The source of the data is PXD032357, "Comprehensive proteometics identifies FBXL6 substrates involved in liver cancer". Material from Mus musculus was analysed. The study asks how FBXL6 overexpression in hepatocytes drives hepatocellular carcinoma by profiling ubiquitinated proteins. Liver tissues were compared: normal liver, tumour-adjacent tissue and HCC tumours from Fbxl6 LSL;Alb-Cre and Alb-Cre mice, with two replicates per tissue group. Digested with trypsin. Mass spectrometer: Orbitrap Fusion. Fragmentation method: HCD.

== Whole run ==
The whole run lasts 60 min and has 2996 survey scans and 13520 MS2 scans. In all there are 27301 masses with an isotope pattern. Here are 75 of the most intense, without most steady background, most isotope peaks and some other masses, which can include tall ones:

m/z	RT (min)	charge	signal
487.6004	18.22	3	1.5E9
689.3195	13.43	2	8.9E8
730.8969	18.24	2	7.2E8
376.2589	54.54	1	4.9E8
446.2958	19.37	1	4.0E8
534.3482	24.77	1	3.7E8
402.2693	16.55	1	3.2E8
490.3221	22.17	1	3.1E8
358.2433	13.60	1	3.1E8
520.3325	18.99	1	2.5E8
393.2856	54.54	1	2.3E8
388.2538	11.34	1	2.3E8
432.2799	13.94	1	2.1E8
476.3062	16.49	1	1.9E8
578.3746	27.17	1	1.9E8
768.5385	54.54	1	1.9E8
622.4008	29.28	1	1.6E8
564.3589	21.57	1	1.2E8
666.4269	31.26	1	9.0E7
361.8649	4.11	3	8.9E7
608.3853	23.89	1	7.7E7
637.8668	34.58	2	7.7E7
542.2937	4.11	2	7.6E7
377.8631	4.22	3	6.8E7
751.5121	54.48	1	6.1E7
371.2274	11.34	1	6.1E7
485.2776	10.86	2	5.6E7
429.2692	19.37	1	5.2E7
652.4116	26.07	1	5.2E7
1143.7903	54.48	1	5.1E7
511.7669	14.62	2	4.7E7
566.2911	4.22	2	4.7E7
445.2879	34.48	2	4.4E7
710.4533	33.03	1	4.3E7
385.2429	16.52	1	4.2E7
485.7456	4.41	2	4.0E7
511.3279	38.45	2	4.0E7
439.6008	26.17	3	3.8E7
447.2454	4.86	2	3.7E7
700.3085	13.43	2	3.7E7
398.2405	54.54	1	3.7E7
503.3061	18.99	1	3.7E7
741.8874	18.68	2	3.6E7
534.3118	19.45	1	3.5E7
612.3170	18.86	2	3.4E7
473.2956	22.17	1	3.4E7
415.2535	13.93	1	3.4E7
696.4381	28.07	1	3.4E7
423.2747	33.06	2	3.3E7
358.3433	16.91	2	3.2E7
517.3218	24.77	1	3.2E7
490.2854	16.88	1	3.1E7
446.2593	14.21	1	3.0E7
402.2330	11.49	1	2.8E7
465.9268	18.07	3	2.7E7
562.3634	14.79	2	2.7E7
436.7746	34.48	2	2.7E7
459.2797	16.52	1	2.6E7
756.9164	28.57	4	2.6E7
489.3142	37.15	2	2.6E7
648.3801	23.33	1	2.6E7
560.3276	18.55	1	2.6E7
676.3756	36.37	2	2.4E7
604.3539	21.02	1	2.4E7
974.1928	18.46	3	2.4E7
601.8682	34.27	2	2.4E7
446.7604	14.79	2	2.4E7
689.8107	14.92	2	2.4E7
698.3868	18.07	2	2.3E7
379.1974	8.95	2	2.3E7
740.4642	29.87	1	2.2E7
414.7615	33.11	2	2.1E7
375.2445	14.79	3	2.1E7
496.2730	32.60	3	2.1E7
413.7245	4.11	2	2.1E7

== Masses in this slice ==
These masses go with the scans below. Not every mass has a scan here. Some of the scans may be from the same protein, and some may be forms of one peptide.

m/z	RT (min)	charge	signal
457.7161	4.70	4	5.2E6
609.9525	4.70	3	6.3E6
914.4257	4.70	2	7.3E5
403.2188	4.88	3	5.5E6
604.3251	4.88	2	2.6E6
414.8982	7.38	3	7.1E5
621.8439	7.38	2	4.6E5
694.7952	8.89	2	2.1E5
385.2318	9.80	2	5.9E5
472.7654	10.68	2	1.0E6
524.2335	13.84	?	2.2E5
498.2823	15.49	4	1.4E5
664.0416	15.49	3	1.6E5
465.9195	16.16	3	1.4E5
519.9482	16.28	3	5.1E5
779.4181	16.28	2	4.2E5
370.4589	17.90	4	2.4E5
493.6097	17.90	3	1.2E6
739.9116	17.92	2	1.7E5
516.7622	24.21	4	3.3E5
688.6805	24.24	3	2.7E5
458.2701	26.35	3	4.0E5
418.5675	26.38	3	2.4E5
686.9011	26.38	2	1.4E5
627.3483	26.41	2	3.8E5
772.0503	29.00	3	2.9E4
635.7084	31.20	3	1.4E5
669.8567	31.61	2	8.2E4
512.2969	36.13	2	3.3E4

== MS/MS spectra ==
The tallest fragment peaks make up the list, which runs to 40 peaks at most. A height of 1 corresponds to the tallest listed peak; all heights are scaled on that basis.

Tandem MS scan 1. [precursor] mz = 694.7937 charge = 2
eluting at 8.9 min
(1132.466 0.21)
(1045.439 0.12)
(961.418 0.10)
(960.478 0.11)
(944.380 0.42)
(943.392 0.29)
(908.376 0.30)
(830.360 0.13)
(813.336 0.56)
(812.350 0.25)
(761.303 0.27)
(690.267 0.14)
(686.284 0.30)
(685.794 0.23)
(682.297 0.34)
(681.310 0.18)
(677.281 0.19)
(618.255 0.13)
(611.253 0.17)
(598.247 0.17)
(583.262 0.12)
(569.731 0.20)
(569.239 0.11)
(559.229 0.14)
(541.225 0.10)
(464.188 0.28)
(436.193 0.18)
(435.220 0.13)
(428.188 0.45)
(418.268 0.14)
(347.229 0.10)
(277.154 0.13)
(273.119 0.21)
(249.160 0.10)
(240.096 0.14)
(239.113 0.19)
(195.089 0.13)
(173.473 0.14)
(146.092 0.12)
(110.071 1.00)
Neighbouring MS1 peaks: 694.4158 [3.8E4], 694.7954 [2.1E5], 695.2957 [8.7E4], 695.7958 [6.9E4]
Leading candidate: no confident match

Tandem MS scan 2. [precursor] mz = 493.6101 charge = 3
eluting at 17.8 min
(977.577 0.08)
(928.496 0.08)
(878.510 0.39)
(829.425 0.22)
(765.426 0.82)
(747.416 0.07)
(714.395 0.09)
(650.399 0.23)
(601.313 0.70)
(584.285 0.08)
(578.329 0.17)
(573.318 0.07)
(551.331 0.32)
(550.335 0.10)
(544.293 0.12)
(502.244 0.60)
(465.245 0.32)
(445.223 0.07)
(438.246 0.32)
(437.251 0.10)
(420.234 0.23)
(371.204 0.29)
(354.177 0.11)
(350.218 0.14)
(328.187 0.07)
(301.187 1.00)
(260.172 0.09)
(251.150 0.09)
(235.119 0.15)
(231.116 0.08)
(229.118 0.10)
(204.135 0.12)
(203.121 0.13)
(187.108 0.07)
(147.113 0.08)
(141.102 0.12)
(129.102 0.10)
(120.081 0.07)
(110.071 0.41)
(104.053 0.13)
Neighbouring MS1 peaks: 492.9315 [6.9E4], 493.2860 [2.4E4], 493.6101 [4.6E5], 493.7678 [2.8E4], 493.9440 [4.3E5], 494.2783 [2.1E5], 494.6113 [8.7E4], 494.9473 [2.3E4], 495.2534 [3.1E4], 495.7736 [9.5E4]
Leading candidate: K[+114.0429]QMVIDVLHPGK (99%)
From: Small ribosomal subunit protein eS24 (Rps24, P62849)
Assignments: y1 at 147.11 | y2 at 204.14 | y3 at 301.19 | y4 at 438.25 | y5 at 551.33 | y6 at 650.40 | y7 at 765.43 | y8 at 878.51 | y9 at 977.58 | b2 at 371.20 | b3 at 502.24 | b4 at 601.31 | b5 at 714.40 | b6 at 829.43 | b7 at 928.50 | y1-H2O at 129.10 | y2-NH3 at 187.11 | y4-H2O at 420.23 | y7-H2O at 747.42 | b2-NH3 at 354.18 | b4-NH3 at 584.29 | a4 at 573.32 | int MV-CO at 203.12 | int ID at 229.12 | int MV at 231.12 | int HP at 235.12 | int LH at 251.15 | int VID at 328.19 | int VLH at 350.22 | int DVLH at 465.25 | imm M at 104.05 | imm H at 110.07

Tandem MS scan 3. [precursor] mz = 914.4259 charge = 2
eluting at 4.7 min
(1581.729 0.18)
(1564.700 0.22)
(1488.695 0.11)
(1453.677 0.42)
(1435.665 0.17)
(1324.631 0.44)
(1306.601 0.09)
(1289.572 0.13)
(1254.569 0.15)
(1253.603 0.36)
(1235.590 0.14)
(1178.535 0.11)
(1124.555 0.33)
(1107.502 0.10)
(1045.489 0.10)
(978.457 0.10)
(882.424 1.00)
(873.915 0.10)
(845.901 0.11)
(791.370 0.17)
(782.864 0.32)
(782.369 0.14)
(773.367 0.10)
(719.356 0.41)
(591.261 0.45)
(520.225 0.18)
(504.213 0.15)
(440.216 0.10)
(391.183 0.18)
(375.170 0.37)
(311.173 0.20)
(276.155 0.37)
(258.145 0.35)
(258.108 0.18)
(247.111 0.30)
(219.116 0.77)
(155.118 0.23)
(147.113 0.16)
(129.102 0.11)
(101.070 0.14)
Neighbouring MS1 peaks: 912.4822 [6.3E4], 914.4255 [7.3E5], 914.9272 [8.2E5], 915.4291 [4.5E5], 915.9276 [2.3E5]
Leading candidate: M[+15.9949]VQEAEK[+114.0429]YKAEDEK (99%)
From: Heat shock cognate 71 kDa protein (Hspa8, P63017)
Assignments: y1 at 147.11 | y2 at 276.16 | y3 at 391.18 | y4 at 520.23 | y5 at 591.26 | y6 at 719.36 | y7 at 882.42 | y8 at 1124.56 | y9 at 1253.60 | y10 at 1324.63 | y11 at 1453.68 | y12 at 1581.73 | y12(2+) at 791.37 | b2 at 247.11 | b3 at 375.17 | b4 at 504.21 | y1-H2O at 129.10 | y2-H2O at 258.15 | y9-H2O at 1235.59 | y11-H2O at 1435.67 | y12-NH3 at 1564.70 | y12-H2O(2+) at 782.37 | y12-NH3(2+) at 782.86 | b3-CH4SO at 311.17 | b4-CH4SO at 440.22 | b8-CH4SO at 1045.49 | b12-CH4SO at 1488.70 | a2 at 219.12 | int QE at 258.11 | imm Q at 101.07

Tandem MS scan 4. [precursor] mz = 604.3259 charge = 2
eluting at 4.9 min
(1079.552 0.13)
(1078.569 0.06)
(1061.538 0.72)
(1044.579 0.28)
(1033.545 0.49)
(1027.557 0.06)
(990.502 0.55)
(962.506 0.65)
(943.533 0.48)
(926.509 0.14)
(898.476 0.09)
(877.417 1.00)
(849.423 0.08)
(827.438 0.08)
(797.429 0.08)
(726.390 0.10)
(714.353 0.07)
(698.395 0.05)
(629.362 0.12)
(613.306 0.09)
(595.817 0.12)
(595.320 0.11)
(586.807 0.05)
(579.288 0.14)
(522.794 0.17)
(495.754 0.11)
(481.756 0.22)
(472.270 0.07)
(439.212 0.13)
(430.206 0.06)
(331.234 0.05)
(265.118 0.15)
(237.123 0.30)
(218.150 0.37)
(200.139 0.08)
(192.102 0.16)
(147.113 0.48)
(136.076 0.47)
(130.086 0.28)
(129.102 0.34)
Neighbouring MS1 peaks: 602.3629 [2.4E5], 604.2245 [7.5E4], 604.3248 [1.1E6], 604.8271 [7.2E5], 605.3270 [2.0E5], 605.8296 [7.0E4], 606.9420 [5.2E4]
Leading candidate: YTGTRPSNLAK (99%)
From: UDP-glucuronosyltransferase 1A1 (Ugt1a1, Q63886) (or a close relative)
Assignments: y1 at 147.11 | y2 at 218.15 | y3 at 331.23 | y6 at 629.36 | y9 at 943.53 | y9(2+) at 472.27 | y10 at 1044.58 | y10(2+) at 522.79 | b2 at 265.12 | b5 at 579.29 | b8 at 877.42 | b8(2+) at 439.21 | b9 at 990.50 | b9(2+) at 495.75 | b10 at 1061.54 | y1-H2O at 129.10 | y1-NH3 at 130.09 | y2-H2O at 200.14 | y9-NH3 at 926.51 | y10-NH3 at 1027.56 | b8-H2O(2+) at 430.21 | a2 at 237.12 | a8 at 849.42 | a9 at 962.51 | a10 at 1033.55 | precursor-H2O(2+) at 595.32 | precursor-NH3(2+) at 595.82 | imm Y at 136.08

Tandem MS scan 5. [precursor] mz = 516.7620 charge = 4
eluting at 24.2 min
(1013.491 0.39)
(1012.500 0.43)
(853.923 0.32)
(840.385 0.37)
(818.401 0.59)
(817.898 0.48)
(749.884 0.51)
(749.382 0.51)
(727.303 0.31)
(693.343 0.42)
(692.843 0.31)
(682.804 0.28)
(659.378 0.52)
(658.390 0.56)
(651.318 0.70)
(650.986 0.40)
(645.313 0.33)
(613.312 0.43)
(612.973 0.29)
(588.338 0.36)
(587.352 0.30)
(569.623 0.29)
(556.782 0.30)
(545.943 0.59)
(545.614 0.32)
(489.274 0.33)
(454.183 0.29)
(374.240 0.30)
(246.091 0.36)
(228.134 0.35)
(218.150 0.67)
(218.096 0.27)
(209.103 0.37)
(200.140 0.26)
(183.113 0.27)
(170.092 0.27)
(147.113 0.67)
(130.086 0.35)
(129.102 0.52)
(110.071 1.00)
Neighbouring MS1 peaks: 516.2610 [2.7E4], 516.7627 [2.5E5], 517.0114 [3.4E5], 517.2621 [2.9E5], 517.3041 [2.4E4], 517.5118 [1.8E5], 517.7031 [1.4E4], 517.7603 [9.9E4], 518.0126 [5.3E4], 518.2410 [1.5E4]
Leading candidate: INMAHLC[+57.0215]IVGC[+57.0215]HAVNGVAK (99%)
From: Glycogen phosphorylase, liver form (Pygl, Q9ET01)
Assignments: y1 at 147.11 | y2 at 218.15 | y4 at 374.24 | y6 at 587.35 | y7 at 658.39 | y10 at 1012.50 | y13(2+) at 692.84 | y14(2+) at 749.38 | y15(3+) at 545.61 | y17(3+) at 612.97 | y18(3+) at 650.99 | b2 at 228.13 | b7 at 840.39 | y1-H2O at 129.10 | y1-NH3 at 130.09 | a2 at 200.14 | int AH at 209.10 | int NM-CO at 218.10 | int NM at 246.09 | int NMAH at 454.18 | imm H at 110.07 | y17(3+)+i at 613.31 | y18(3+)+i at 651.32 | y13(2+)+i at 693.34 | y14(2+)+i at 749.88

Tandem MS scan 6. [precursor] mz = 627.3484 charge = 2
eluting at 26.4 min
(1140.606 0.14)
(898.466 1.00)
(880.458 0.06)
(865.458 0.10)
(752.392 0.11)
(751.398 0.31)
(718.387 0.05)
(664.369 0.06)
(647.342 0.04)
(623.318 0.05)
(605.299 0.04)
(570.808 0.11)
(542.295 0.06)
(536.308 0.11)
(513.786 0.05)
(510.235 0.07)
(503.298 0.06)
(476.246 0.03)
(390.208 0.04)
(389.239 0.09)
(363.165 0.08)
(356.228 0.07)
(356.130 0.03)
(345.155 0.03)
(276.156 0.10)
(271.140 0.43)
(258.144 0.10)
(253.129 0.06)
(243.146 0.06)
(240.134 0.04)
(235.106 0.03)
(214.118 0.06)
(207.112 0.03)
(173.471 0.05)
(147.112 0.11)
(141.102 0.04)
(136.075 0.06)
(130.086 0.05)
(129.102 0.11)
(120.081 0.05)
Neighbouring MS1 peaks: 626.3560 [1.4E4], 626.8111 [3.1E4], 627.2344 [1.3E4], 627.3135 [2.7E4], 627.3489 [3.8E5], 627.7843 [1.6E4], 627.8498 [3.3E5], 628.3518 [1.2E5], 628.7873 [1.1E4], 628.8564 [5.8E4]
Leading candidate: LK[+114.0429]FSQFLEK (99%)
From: Glycogen phosphorylase, liver form (Pygl, Q9ET01)
Assignments: y1 at 147.11 | y2 at 276.16 | y3 at 389.24 | y4 at 536.31 | y5 at 664.37 | y6 at 751.40 | y7 at 898.47 | y8 at 1140.61 | y8(2+) at 570.81 | b2 at 356.23 | b3 at 503.30 | b5 at 718.39 | b6 at 865.46 | y1-H2O at 129.10 | y1-NH3 at 130.09 | y2-H2O at 258.14 | y5-NH3 at 647.34 | y7-H2O at 880.46 | int FS-CO at 207.11 | int FS at 235.11 | int FSQ-H2O at 345.16 | int FSQ at 363.17 | int FSQF at 510.24 | imm F at 120.08

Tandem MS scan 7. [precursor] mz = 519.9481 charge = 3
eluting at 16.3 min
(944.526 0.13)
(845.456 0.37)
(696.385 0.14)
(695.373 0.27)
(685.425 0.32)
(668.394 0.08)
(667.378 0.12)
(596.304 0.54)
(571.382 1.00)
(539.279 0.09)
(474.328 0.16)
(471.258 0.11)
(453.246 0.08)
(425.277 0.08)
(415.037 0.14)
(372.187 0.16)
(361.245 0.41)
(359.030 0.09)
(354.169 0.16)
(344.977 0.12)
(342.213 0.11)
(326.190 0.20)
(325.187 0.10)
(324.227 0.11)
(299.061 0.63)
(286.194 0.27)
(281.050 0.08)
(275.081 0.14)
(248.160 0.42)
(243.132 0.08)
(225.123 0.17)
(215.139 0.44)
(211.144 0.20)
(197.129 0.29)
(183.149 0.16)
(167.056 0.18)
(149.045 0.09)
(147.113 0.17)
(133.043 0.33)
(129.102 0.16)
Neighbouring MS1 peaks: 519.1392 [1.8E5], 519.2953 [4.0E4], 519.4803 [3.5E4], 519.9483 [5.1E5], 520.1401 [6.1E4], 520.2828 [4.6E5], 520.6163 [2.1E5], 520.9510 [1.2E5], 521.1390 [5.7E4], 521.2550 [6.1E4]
Leading candidate: ELEK[+114.0429]VC[+57.0215]NPIITK (99%)
From: Heat shock cognate 71 kDa protein (Hspa8, P63017)
Assignments: y1 at 147.11 | y2 at 248.16 | y3 at 361.25 | y4 at 474.33 | y5 at 571.38 | y5(2+) at 286.19 | y6 at 685.43 | y7 at 845.46 | y8 at 944.53 | b2 at 243.13 | y1-H2O at 129.10 | y6-NH3 at 668.39 | b2-H2O at 225.12 | b3-H2O at 354.17 | b4-H2O at 596.30 | b5-H2O at 695.37 | a2 at 215.14 | int PI-CO at 183.15 | int PI at 211.14 | int C[+57.0215]N at 275.08 | int PII at 324.23 | int NPI at 325.19 | int K[+114.0429]V at 342.21 | int EK[+114.0429] at 372.19 | int PIIT at 425.28 | int EK[+114.0429]V-H2O at 453.25 | int EK[+114.0429]V at 471.26 | imm C(cam) at 133.04

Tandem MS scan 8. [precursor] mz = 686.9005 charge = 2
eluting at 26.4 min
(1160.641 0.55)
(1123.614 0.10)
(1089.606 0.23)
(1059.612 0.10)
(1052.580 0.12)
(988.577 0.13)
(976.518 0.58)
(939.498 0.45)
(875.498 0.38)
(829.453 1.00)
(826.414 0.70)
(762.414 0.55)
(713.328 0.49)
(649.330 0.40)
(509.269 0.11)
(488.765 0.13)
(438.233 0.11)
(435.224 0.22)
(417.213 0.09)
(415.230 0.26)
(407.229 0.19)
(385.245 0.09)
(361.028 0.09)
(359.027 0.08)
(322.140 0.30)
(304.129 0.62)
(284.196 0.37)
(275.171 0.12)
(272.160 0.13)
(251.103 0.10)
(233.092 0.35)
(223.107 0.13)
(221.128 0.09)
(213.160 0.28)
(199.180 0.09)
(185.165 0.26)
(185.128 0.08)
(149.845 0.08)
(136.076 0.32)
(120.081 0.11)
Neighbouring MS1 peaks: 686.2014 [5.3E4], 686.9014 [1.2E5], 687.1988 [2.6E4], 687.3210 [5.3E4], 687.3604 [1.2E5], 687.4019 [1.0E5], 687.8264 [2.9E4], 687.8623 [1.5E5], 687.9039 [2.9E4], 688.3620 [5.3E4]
Leading candidate: IVALFPK[+114.0429]DISR (90%)
From: Glycogen phosphorylase, liver form (Pygl, Q9ET01)
Assignments: y6 at 829.45 | y6(2+) at 415.23 | y7 at 976.52 | y7(2+) at 488.77 | y8 at 1089.61 | y9 at 1160.64 | b2 at 213.16 | b3 at 284.20 | a2 at 185.17 | imm F at 120.08
Probably co-isolated: YSALIIGM[+15.9949]AYGAK/2 at m/z 687.36, with b2 at 251.10 | y3 at 275.17 | b3 at 322.14 | b4 at 435.22 | y4 at 438.23 | y5 at 509.27 | y7 at 713.33 | y8 at 826.41 | y9 at 939.50 | y10 at 1052.58 | y11 at 1123.61

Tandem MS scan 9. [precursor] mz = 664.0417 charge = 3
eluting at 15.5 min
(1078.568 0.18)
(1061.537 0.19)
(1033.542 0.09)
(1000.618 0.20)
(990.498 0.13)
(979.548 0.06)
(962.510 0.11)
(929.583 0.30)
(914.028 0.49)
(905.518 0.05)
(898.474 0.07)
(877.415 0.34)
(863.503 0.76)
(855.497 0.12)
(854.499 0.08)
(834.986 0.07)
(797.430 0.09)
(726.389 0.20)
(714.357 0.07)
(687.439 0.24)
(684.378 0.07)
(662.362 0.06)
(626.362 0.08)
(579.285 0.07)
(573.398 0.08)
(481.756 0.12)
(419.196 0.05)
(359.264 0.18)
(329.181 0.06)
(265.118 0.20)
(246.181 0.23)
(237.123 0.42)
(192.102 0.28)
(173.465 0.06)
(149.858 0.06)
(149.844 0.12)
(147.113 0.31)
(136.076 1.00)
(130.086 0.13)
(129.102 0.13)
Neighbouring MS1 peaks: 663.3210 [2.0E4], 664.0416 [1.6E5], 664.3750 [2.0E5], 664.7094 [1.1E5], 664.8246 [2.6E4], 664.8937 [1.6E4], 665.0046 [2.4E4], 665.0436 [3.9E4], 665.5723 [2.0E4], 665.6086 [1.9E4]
Against scan 4, this peptide measures about 782.47 Da heavier. The peaks in common include that scan's b2, b5, b8, b9, b10 and y1. Moved by the same mass, divided by the ion's charge: that scan's y2 to 1000.62 (y8 here), y9(2+) to 863.50 (y15(2+) here), y10(2+) to 914.03 (y16(2+) here).
Leading candidate: YTGTRPSNLAK[+114.0429]NTILVK (99%)
From: UDP-glucuronosyltransferase 1A1 (Ugt1a1, Q63886) (or a close relative)
Assignments: y1 at 147.11 | y2 at 246.18 | y3 at 359.26 | y5 at 573.40 | y6 at 687.44 | y7 at 929.58 | y8 at 1000.62 | y14(2+) at 834.99 | y15(2+) at 863.50 | y16(2+) at 914.03 | b2 at 265.12 | b5 at 579.29 | b8 at 877.42 | b9 at 990.50 | b10 at 1061.54 | y1-H2O at 129.10 | y1-NH3 at 130.09 | y15-H2O(2+) at 854.50 | y16-NH3(2+) at 905.52 | a2 at 237.12 | a9 at 962.51 | a10 at 1033.54 | int NTI at 329.18 | imm Y at 136.08

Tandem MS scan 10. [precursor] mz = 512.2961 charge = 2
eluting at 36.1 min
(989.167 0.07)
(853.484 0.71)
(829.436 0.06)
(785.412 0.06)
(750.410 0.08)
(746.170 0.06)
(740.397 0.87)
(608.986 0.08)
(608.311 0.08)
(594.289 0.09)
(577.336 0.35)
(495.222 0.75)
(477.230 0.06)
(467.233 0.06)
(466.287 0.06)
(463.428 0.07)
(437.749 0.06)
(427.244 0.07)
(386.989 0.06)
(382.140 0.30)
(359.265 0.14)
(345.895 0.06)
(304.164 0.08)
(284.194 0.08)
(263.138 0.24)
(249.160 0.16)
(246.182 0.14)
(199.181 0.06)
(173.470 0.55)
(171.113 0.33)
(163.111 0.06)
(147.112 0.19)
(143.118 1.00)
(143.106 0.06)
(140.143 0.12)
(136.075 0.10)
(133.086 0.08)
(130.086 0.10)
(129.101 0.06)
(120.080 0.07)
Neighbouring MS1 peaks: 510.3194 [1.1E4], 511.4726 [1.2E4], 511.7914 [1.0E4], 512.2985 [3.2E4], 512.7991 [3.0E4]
Leading candidate: IGLHEVEVK (30%)
From: Complement C3 (C3, Q2UVX4, Bos taurus), a common contaminant, if the peptide is right
Assignments: y1 at 147.11 | y2 at 246.18 | y6 at 740.40 | y7 at 853.48 | y7(2+) at 427.24 | b2 at 171.11 | b3 at 284.19 | y1-H2O at 129.10 | y1-NH3 at 130.09 | a2 at 143.12 | int HEVE at 495.22

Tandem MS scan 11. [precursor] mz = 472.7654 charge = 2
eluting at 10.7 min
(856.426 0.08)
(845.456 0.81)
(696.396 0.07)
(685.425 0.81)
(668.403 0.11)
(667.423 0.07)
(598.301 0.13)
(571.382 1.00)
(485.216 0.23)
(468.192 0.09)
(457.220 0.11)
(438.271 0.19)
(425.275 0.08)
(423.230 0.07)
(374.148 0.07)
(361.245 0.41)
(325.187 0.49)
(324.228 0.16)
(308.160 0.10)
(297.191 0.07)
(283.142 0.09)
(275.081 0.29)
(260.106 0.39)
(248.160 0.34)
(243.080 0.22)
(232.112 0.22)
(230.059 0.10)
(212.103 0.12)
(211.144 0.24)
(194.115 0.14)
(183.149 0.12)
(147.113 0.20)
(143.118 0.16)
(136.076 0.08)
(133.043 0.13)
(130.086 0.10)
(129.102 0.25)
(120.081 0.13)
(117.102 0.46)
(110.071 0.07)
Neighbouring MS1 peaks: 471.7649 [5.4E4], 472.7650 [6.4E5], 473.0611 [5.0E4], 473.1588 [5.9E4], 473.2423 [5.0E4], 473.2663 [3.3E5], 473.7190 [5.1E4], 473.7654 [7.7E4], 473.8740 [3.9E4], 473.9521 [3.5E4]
Relative to scan 7, this peptide measures about 613.31 Da lighter. Shared peaks include that scan's y1, y2, y3, y5, y6 and y7.
Leading candidate: VC[+57.0215]NPIITK (99%)
From: Heat shock cognate 71 kDa protein (Hspa8, P63017)
Assignments: y1 at 147.11 | y2 at 248.16 | y3 at 361.25 | y5 at 571.38 | y6 at 685.43 | y7 at 845.46 | y7(2+) at 423.23 | b2 at 260.11 | b3 at 374.15 | y1-H2O at 129.10 | y1-NH3 at 130.09 | y6-NH3 at 668.40 | a2 at 232.11 | int PI-CO at 183.15 | int PI at 211.14 | int NP at 212.10 | int C[+57.0215]N at 275.08 | int PII at 324.23 | int NPI at 325.19 | int PIIT at 425.28 | int NPII at 438.27 | int C[+57.0215]NPI at 485.22 | imm C(cam) at 133.04

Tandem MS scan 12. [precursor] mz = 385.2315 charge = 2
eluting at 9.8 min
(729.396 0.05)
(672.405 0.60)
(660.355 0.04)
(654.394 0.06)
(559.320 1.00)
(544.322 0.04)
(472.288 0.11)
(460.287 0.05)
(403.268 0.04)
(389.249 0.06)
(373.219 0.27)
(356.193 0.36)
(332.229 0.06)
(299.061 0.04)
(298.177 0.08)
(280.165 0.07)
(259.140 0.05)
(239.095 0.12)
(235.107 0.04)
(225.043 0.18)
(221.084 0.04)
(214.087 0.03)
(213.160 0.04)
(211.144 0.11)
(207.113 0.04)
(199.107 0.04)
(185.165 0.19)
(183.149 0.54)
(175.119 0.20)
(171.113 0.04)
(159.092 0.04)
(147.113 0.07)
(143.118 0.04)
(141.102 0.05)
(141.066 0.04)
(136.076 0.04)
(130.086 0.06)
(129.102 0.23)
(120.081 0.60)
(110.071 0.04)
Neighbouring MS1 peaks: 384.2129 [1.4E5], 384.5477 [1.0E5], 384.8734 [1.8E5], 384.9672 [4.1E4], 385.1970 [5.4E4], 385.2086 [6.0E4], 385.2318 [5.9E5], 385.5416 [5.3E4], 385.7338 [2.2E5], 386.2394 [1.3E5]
Leading candidate: PLSVPTR (99%)
From: Alanine--glyoxylate aminotransferase (Agxt, O35423)
Assignments: y1 at 175.12 | y3 at 373.22 | y4 at 472.29 | y5 at 559.32 | y5(2+) at 280.17 | y6 at 672.41 | b2 at 211.14 | b3 at 298.18 | y2-NH3 at 259.14 | y3-NH3 at 356.19 | y6-H2O at 654.39 | a2 at 183.15 | int PT-CO at 171.11 | int PT at 199.11

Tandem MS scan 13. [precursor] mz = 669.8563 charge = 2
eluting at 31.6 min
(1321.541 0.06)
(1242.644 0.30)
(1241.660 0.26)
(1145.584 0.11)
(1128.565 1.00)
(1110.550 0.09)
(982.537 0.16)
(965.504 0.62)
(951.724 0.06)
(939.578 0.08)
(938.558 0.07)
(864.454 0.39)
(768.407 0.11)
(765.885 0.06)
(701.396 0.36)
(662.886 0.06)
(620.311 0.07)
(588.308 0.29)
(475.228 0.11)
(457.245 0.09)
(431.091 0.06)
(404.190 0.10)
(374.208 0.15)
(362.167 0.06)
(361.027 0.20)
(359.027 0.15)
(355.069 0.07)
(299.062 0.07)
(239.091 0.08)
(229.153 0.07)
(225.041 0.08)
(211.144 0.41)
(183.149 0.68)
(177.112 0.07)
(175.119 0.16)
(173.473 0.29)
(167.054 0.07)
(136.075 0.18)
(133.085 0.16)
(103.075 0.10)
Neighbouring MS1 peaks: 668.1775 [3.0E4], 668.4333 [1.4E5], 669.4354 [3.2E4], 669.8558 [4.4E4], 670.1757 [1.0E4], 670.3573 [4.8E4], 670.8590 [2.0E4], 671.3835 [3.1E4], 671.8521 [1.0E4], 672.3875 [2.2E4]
Leading candidate: PLYTYLIAGGDR (99%)
From: Glucokinase regulatory protein (Gckr, Q91X44)
Assignments: y1 at 175.12 | y4 at 404.19 | y5 at 475.23 | y6 at 588.31 | y7 at 701.40 | y8 at 864.45 | y9 at 965.50 | y10 at 1128.57 | y11 at 1241.66 | b2 at 211.14 | b3 at 374.21 | y10-H2O at 1110.55 | b4-H2O at 457.25 | b5-H2O at 620.31 | a2 at 183.15 | imm Y at 136.08

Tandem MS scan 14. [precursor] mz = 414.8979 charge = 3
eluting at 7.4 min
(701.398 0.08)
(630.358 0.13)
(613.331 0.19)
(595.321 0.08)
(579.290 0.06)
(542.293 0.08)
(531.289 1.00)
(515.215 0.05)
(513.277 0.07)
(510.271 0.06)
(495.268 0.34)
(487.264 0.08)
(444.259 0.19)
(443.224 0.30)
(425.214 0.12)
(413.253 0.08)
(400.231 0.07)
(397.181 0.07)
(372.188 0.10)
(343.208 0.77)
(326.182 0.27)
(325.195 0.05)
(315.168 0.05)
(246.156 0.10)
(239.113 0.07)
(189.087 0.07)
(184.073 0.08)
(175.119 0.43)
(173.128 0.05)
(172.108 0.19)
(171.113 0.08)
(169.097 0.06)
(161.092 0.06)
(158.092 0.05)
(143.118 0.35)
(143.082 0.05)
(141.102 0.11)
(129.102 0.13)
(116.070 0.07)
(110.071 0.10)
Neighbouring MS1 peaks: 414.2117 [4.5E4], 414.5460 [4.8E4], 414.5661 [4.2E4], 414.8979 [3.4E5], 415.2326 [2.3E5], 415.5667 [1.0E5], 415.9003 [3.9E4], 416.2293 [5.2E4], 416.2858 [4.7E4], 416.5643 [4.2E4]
Leading candidate: GIK[+114.0429]EAVSTPAR (99%)
From: Coiled-coil domain-containing protein 50 (Ccdc50, Q810U5)
Assignments: y1 at 175.12 | y2 at 246.16 | y3 at 343.21 | y3(2+) at 172.11 | y4 at 444.26 | y5 at 531.29 | y6 at 630.36 | y7 at 701.40 | b2 at 171.11 | b3 at 413.25 | b4 at 542.29 | b5 at 613.33 | y1-NH3 at 158.09 | y3-NH3 at 326.18 | y5-H2O at 513.28 | b5-H2O at 595.32 | a2 at 143.12 | int PA-CO at 141.10 | int ST-CO at 161.09 | int PA at 169.10 | int ST at 189.09 | int K[+114.0429]E at 372.19 | int K[+114.0429]EA-H2O at 425.21 | int K[+114.0429]EA at 443.22

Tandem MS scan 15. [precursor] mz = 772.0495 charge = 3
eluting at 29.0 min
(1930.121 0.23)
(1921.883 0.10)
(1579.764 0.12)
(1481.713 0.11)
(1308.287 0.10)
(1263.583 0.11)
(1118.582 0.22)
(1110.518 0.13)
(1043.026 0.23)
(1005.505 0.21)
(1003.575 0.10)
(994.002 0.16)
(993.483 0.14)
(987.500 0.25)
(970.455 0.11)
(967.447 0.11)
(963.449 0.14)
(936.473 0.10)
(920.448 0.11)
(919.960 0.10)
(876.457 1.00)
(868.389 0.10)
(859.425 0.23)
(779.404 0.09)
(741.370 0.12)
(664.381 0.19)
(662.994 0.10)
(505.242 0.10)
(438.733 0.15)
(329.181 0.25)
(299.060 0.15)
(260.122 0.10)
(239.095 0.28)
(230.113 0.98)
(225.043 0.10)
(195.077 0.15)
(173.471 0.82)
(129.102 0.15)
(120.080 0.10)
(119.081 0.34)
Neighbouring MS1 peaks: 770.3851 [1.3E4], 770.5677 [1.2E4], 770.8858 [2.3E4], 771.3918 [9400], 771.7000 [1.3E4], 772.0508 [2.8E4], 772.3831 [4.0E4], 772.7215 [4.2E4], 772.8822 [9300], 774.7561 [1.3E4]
Leading candidate: TQVFK[+114.0429]DFSELEPDKFQNK (99%)
From: Glycogen phosphorylase, liver form (Pygl, Q9ET01)
Assignments: y5 at 664.38 | y6 at 779.40 | y7 at 876.46 | y7(2+) at 438.73 | y8 at 1005.51 | y9 at 1118.58 | y12 at 1481.71 | y12(2+) at 741.37 | y14(2+) at 919.96 | y15(2+) at 993.48 | y16(2+) at 1043.03 | b2 at 230.11 | b3 at 329.18 | b15(2+) at 963.45 | y1-H2O at 129.10 | y7-NH3 at 859.43 | y8-H2O at 987.50 | int FK[+114.0429]D at 505.24 | imm F at 120.08

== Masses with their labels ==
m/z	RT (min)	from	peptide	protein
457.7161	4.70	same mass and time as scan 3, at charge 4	M[+15.9949]VQEAEK[+114.0429]YKAEDEK	Hspa8
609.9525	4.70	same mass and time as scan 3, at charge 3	M[+15.9949]VQEAEK[+114.0429]YKAEDEK	Hspa8
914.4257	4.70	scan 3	M[+15.9949]VQEAEK[+114.0429]YKAEDEK	Hspa8
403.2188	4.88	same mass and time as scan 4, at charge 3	YTGTRPSNLAK	Ugt1a1 (or a close relative)
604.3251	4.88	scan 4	YTGTRPSNLAK	Ugt1a1 (or a close relative)
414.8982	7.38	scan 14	GIK[+114.0429]EAVSTPAR	Ccdc50
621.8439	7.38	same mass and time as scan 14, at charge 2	GIK[+114.0429]EAVSTPAR	Ccdc50
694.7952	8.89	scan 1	not assigned	-
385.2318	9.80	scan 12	PLSVPTR	Agxt
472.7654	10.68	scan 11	VC[+57.0215]NPIITK	Hspa8
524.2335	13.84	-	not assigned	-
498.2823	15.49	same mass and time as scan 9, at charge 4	YTGTRPSNLAK[+114.0429]NTILVK	Ugt1a1 (or a close relative)
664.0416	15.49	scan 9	YTGTRPSNLAK[+114.0429]NTILVK	Ugt1a1 (or a close relative)
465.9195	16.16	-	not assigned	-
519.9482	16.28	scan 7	ELEK[+114.0429]VC[+57.0215]NPIITK	Hspa8
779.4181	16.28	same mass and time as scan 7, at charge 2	ELEK[+114.0429]VC[+57.0215]NPIITK	Hspa8
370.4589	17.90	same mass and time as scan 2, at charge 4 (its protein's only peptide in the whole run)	K[+114.0429]QMVIDVLHPGK	Rps24 (rests on one peptide)
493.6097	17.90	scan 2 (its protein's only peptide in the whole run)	K[+114.0429]QMVIDVLHPGK	Rps24 (rests on one peptide)
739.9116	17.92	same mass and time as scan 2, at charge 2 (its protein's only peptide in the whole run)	K[+114.0429]QMVIDVLHPGK	Rps24 (rests on one peptide)
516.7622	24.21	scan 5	INMAHLC[+57.0215]IVGC[+57.0215]HAVNGVAK	Pygl
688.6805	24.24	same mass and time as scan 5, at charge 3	INMAHLC[+57.0215]IVGC[+57.0215]HAVNGVAK	Pygl
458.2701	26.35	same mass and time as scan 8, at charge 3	IVALFPK[+114.0429]DISR	Pygl
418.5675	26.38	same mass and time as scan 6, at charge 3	LK[+114.0429]FSQFLEK	Pygl
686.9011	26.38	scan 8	IVALFPK[+114.0429]DISR	Pygl
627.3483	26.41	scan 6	LK[+114.0429]FSQFLEK	Pygl
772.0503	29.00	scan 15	TQVFK[+114.0429]DFSELEPDKFQNK	Pygl
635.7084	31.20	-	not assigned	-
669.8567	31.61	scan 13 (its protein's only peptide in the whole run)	PLYTYLIAGGDR	Gckr (rests on one peptide)
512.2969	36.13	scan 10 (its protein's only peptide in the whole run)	IGLHEVEVK (only a guess)	C3 of Bos taurus, a contaminant, if the peptide is right (rests on one peptide)

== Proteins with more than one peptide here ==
- Scans 3, 7 and 11: 3 peptides of Heat shock cognate 71 kDa protein (Hspa8, P63017). These scans cover residues 518-531 and 598-609 of its 646 residues.
- Scans 4 and 9: 2 peptides of UDP-glucuronosyltransferase 1A1 (Ugt1a1, Q63886). These scans cover residues 339-355 of its 535 residues. Each could also come from a close relative.
- Scans 5, 6, 8 and 15: 4 peptides of Glycogen phosphorylase, liver form (Pygl, Q9ET01). These scans cover residues 415-425, 440-458, 466-483 and 544-552 of its 850 residues.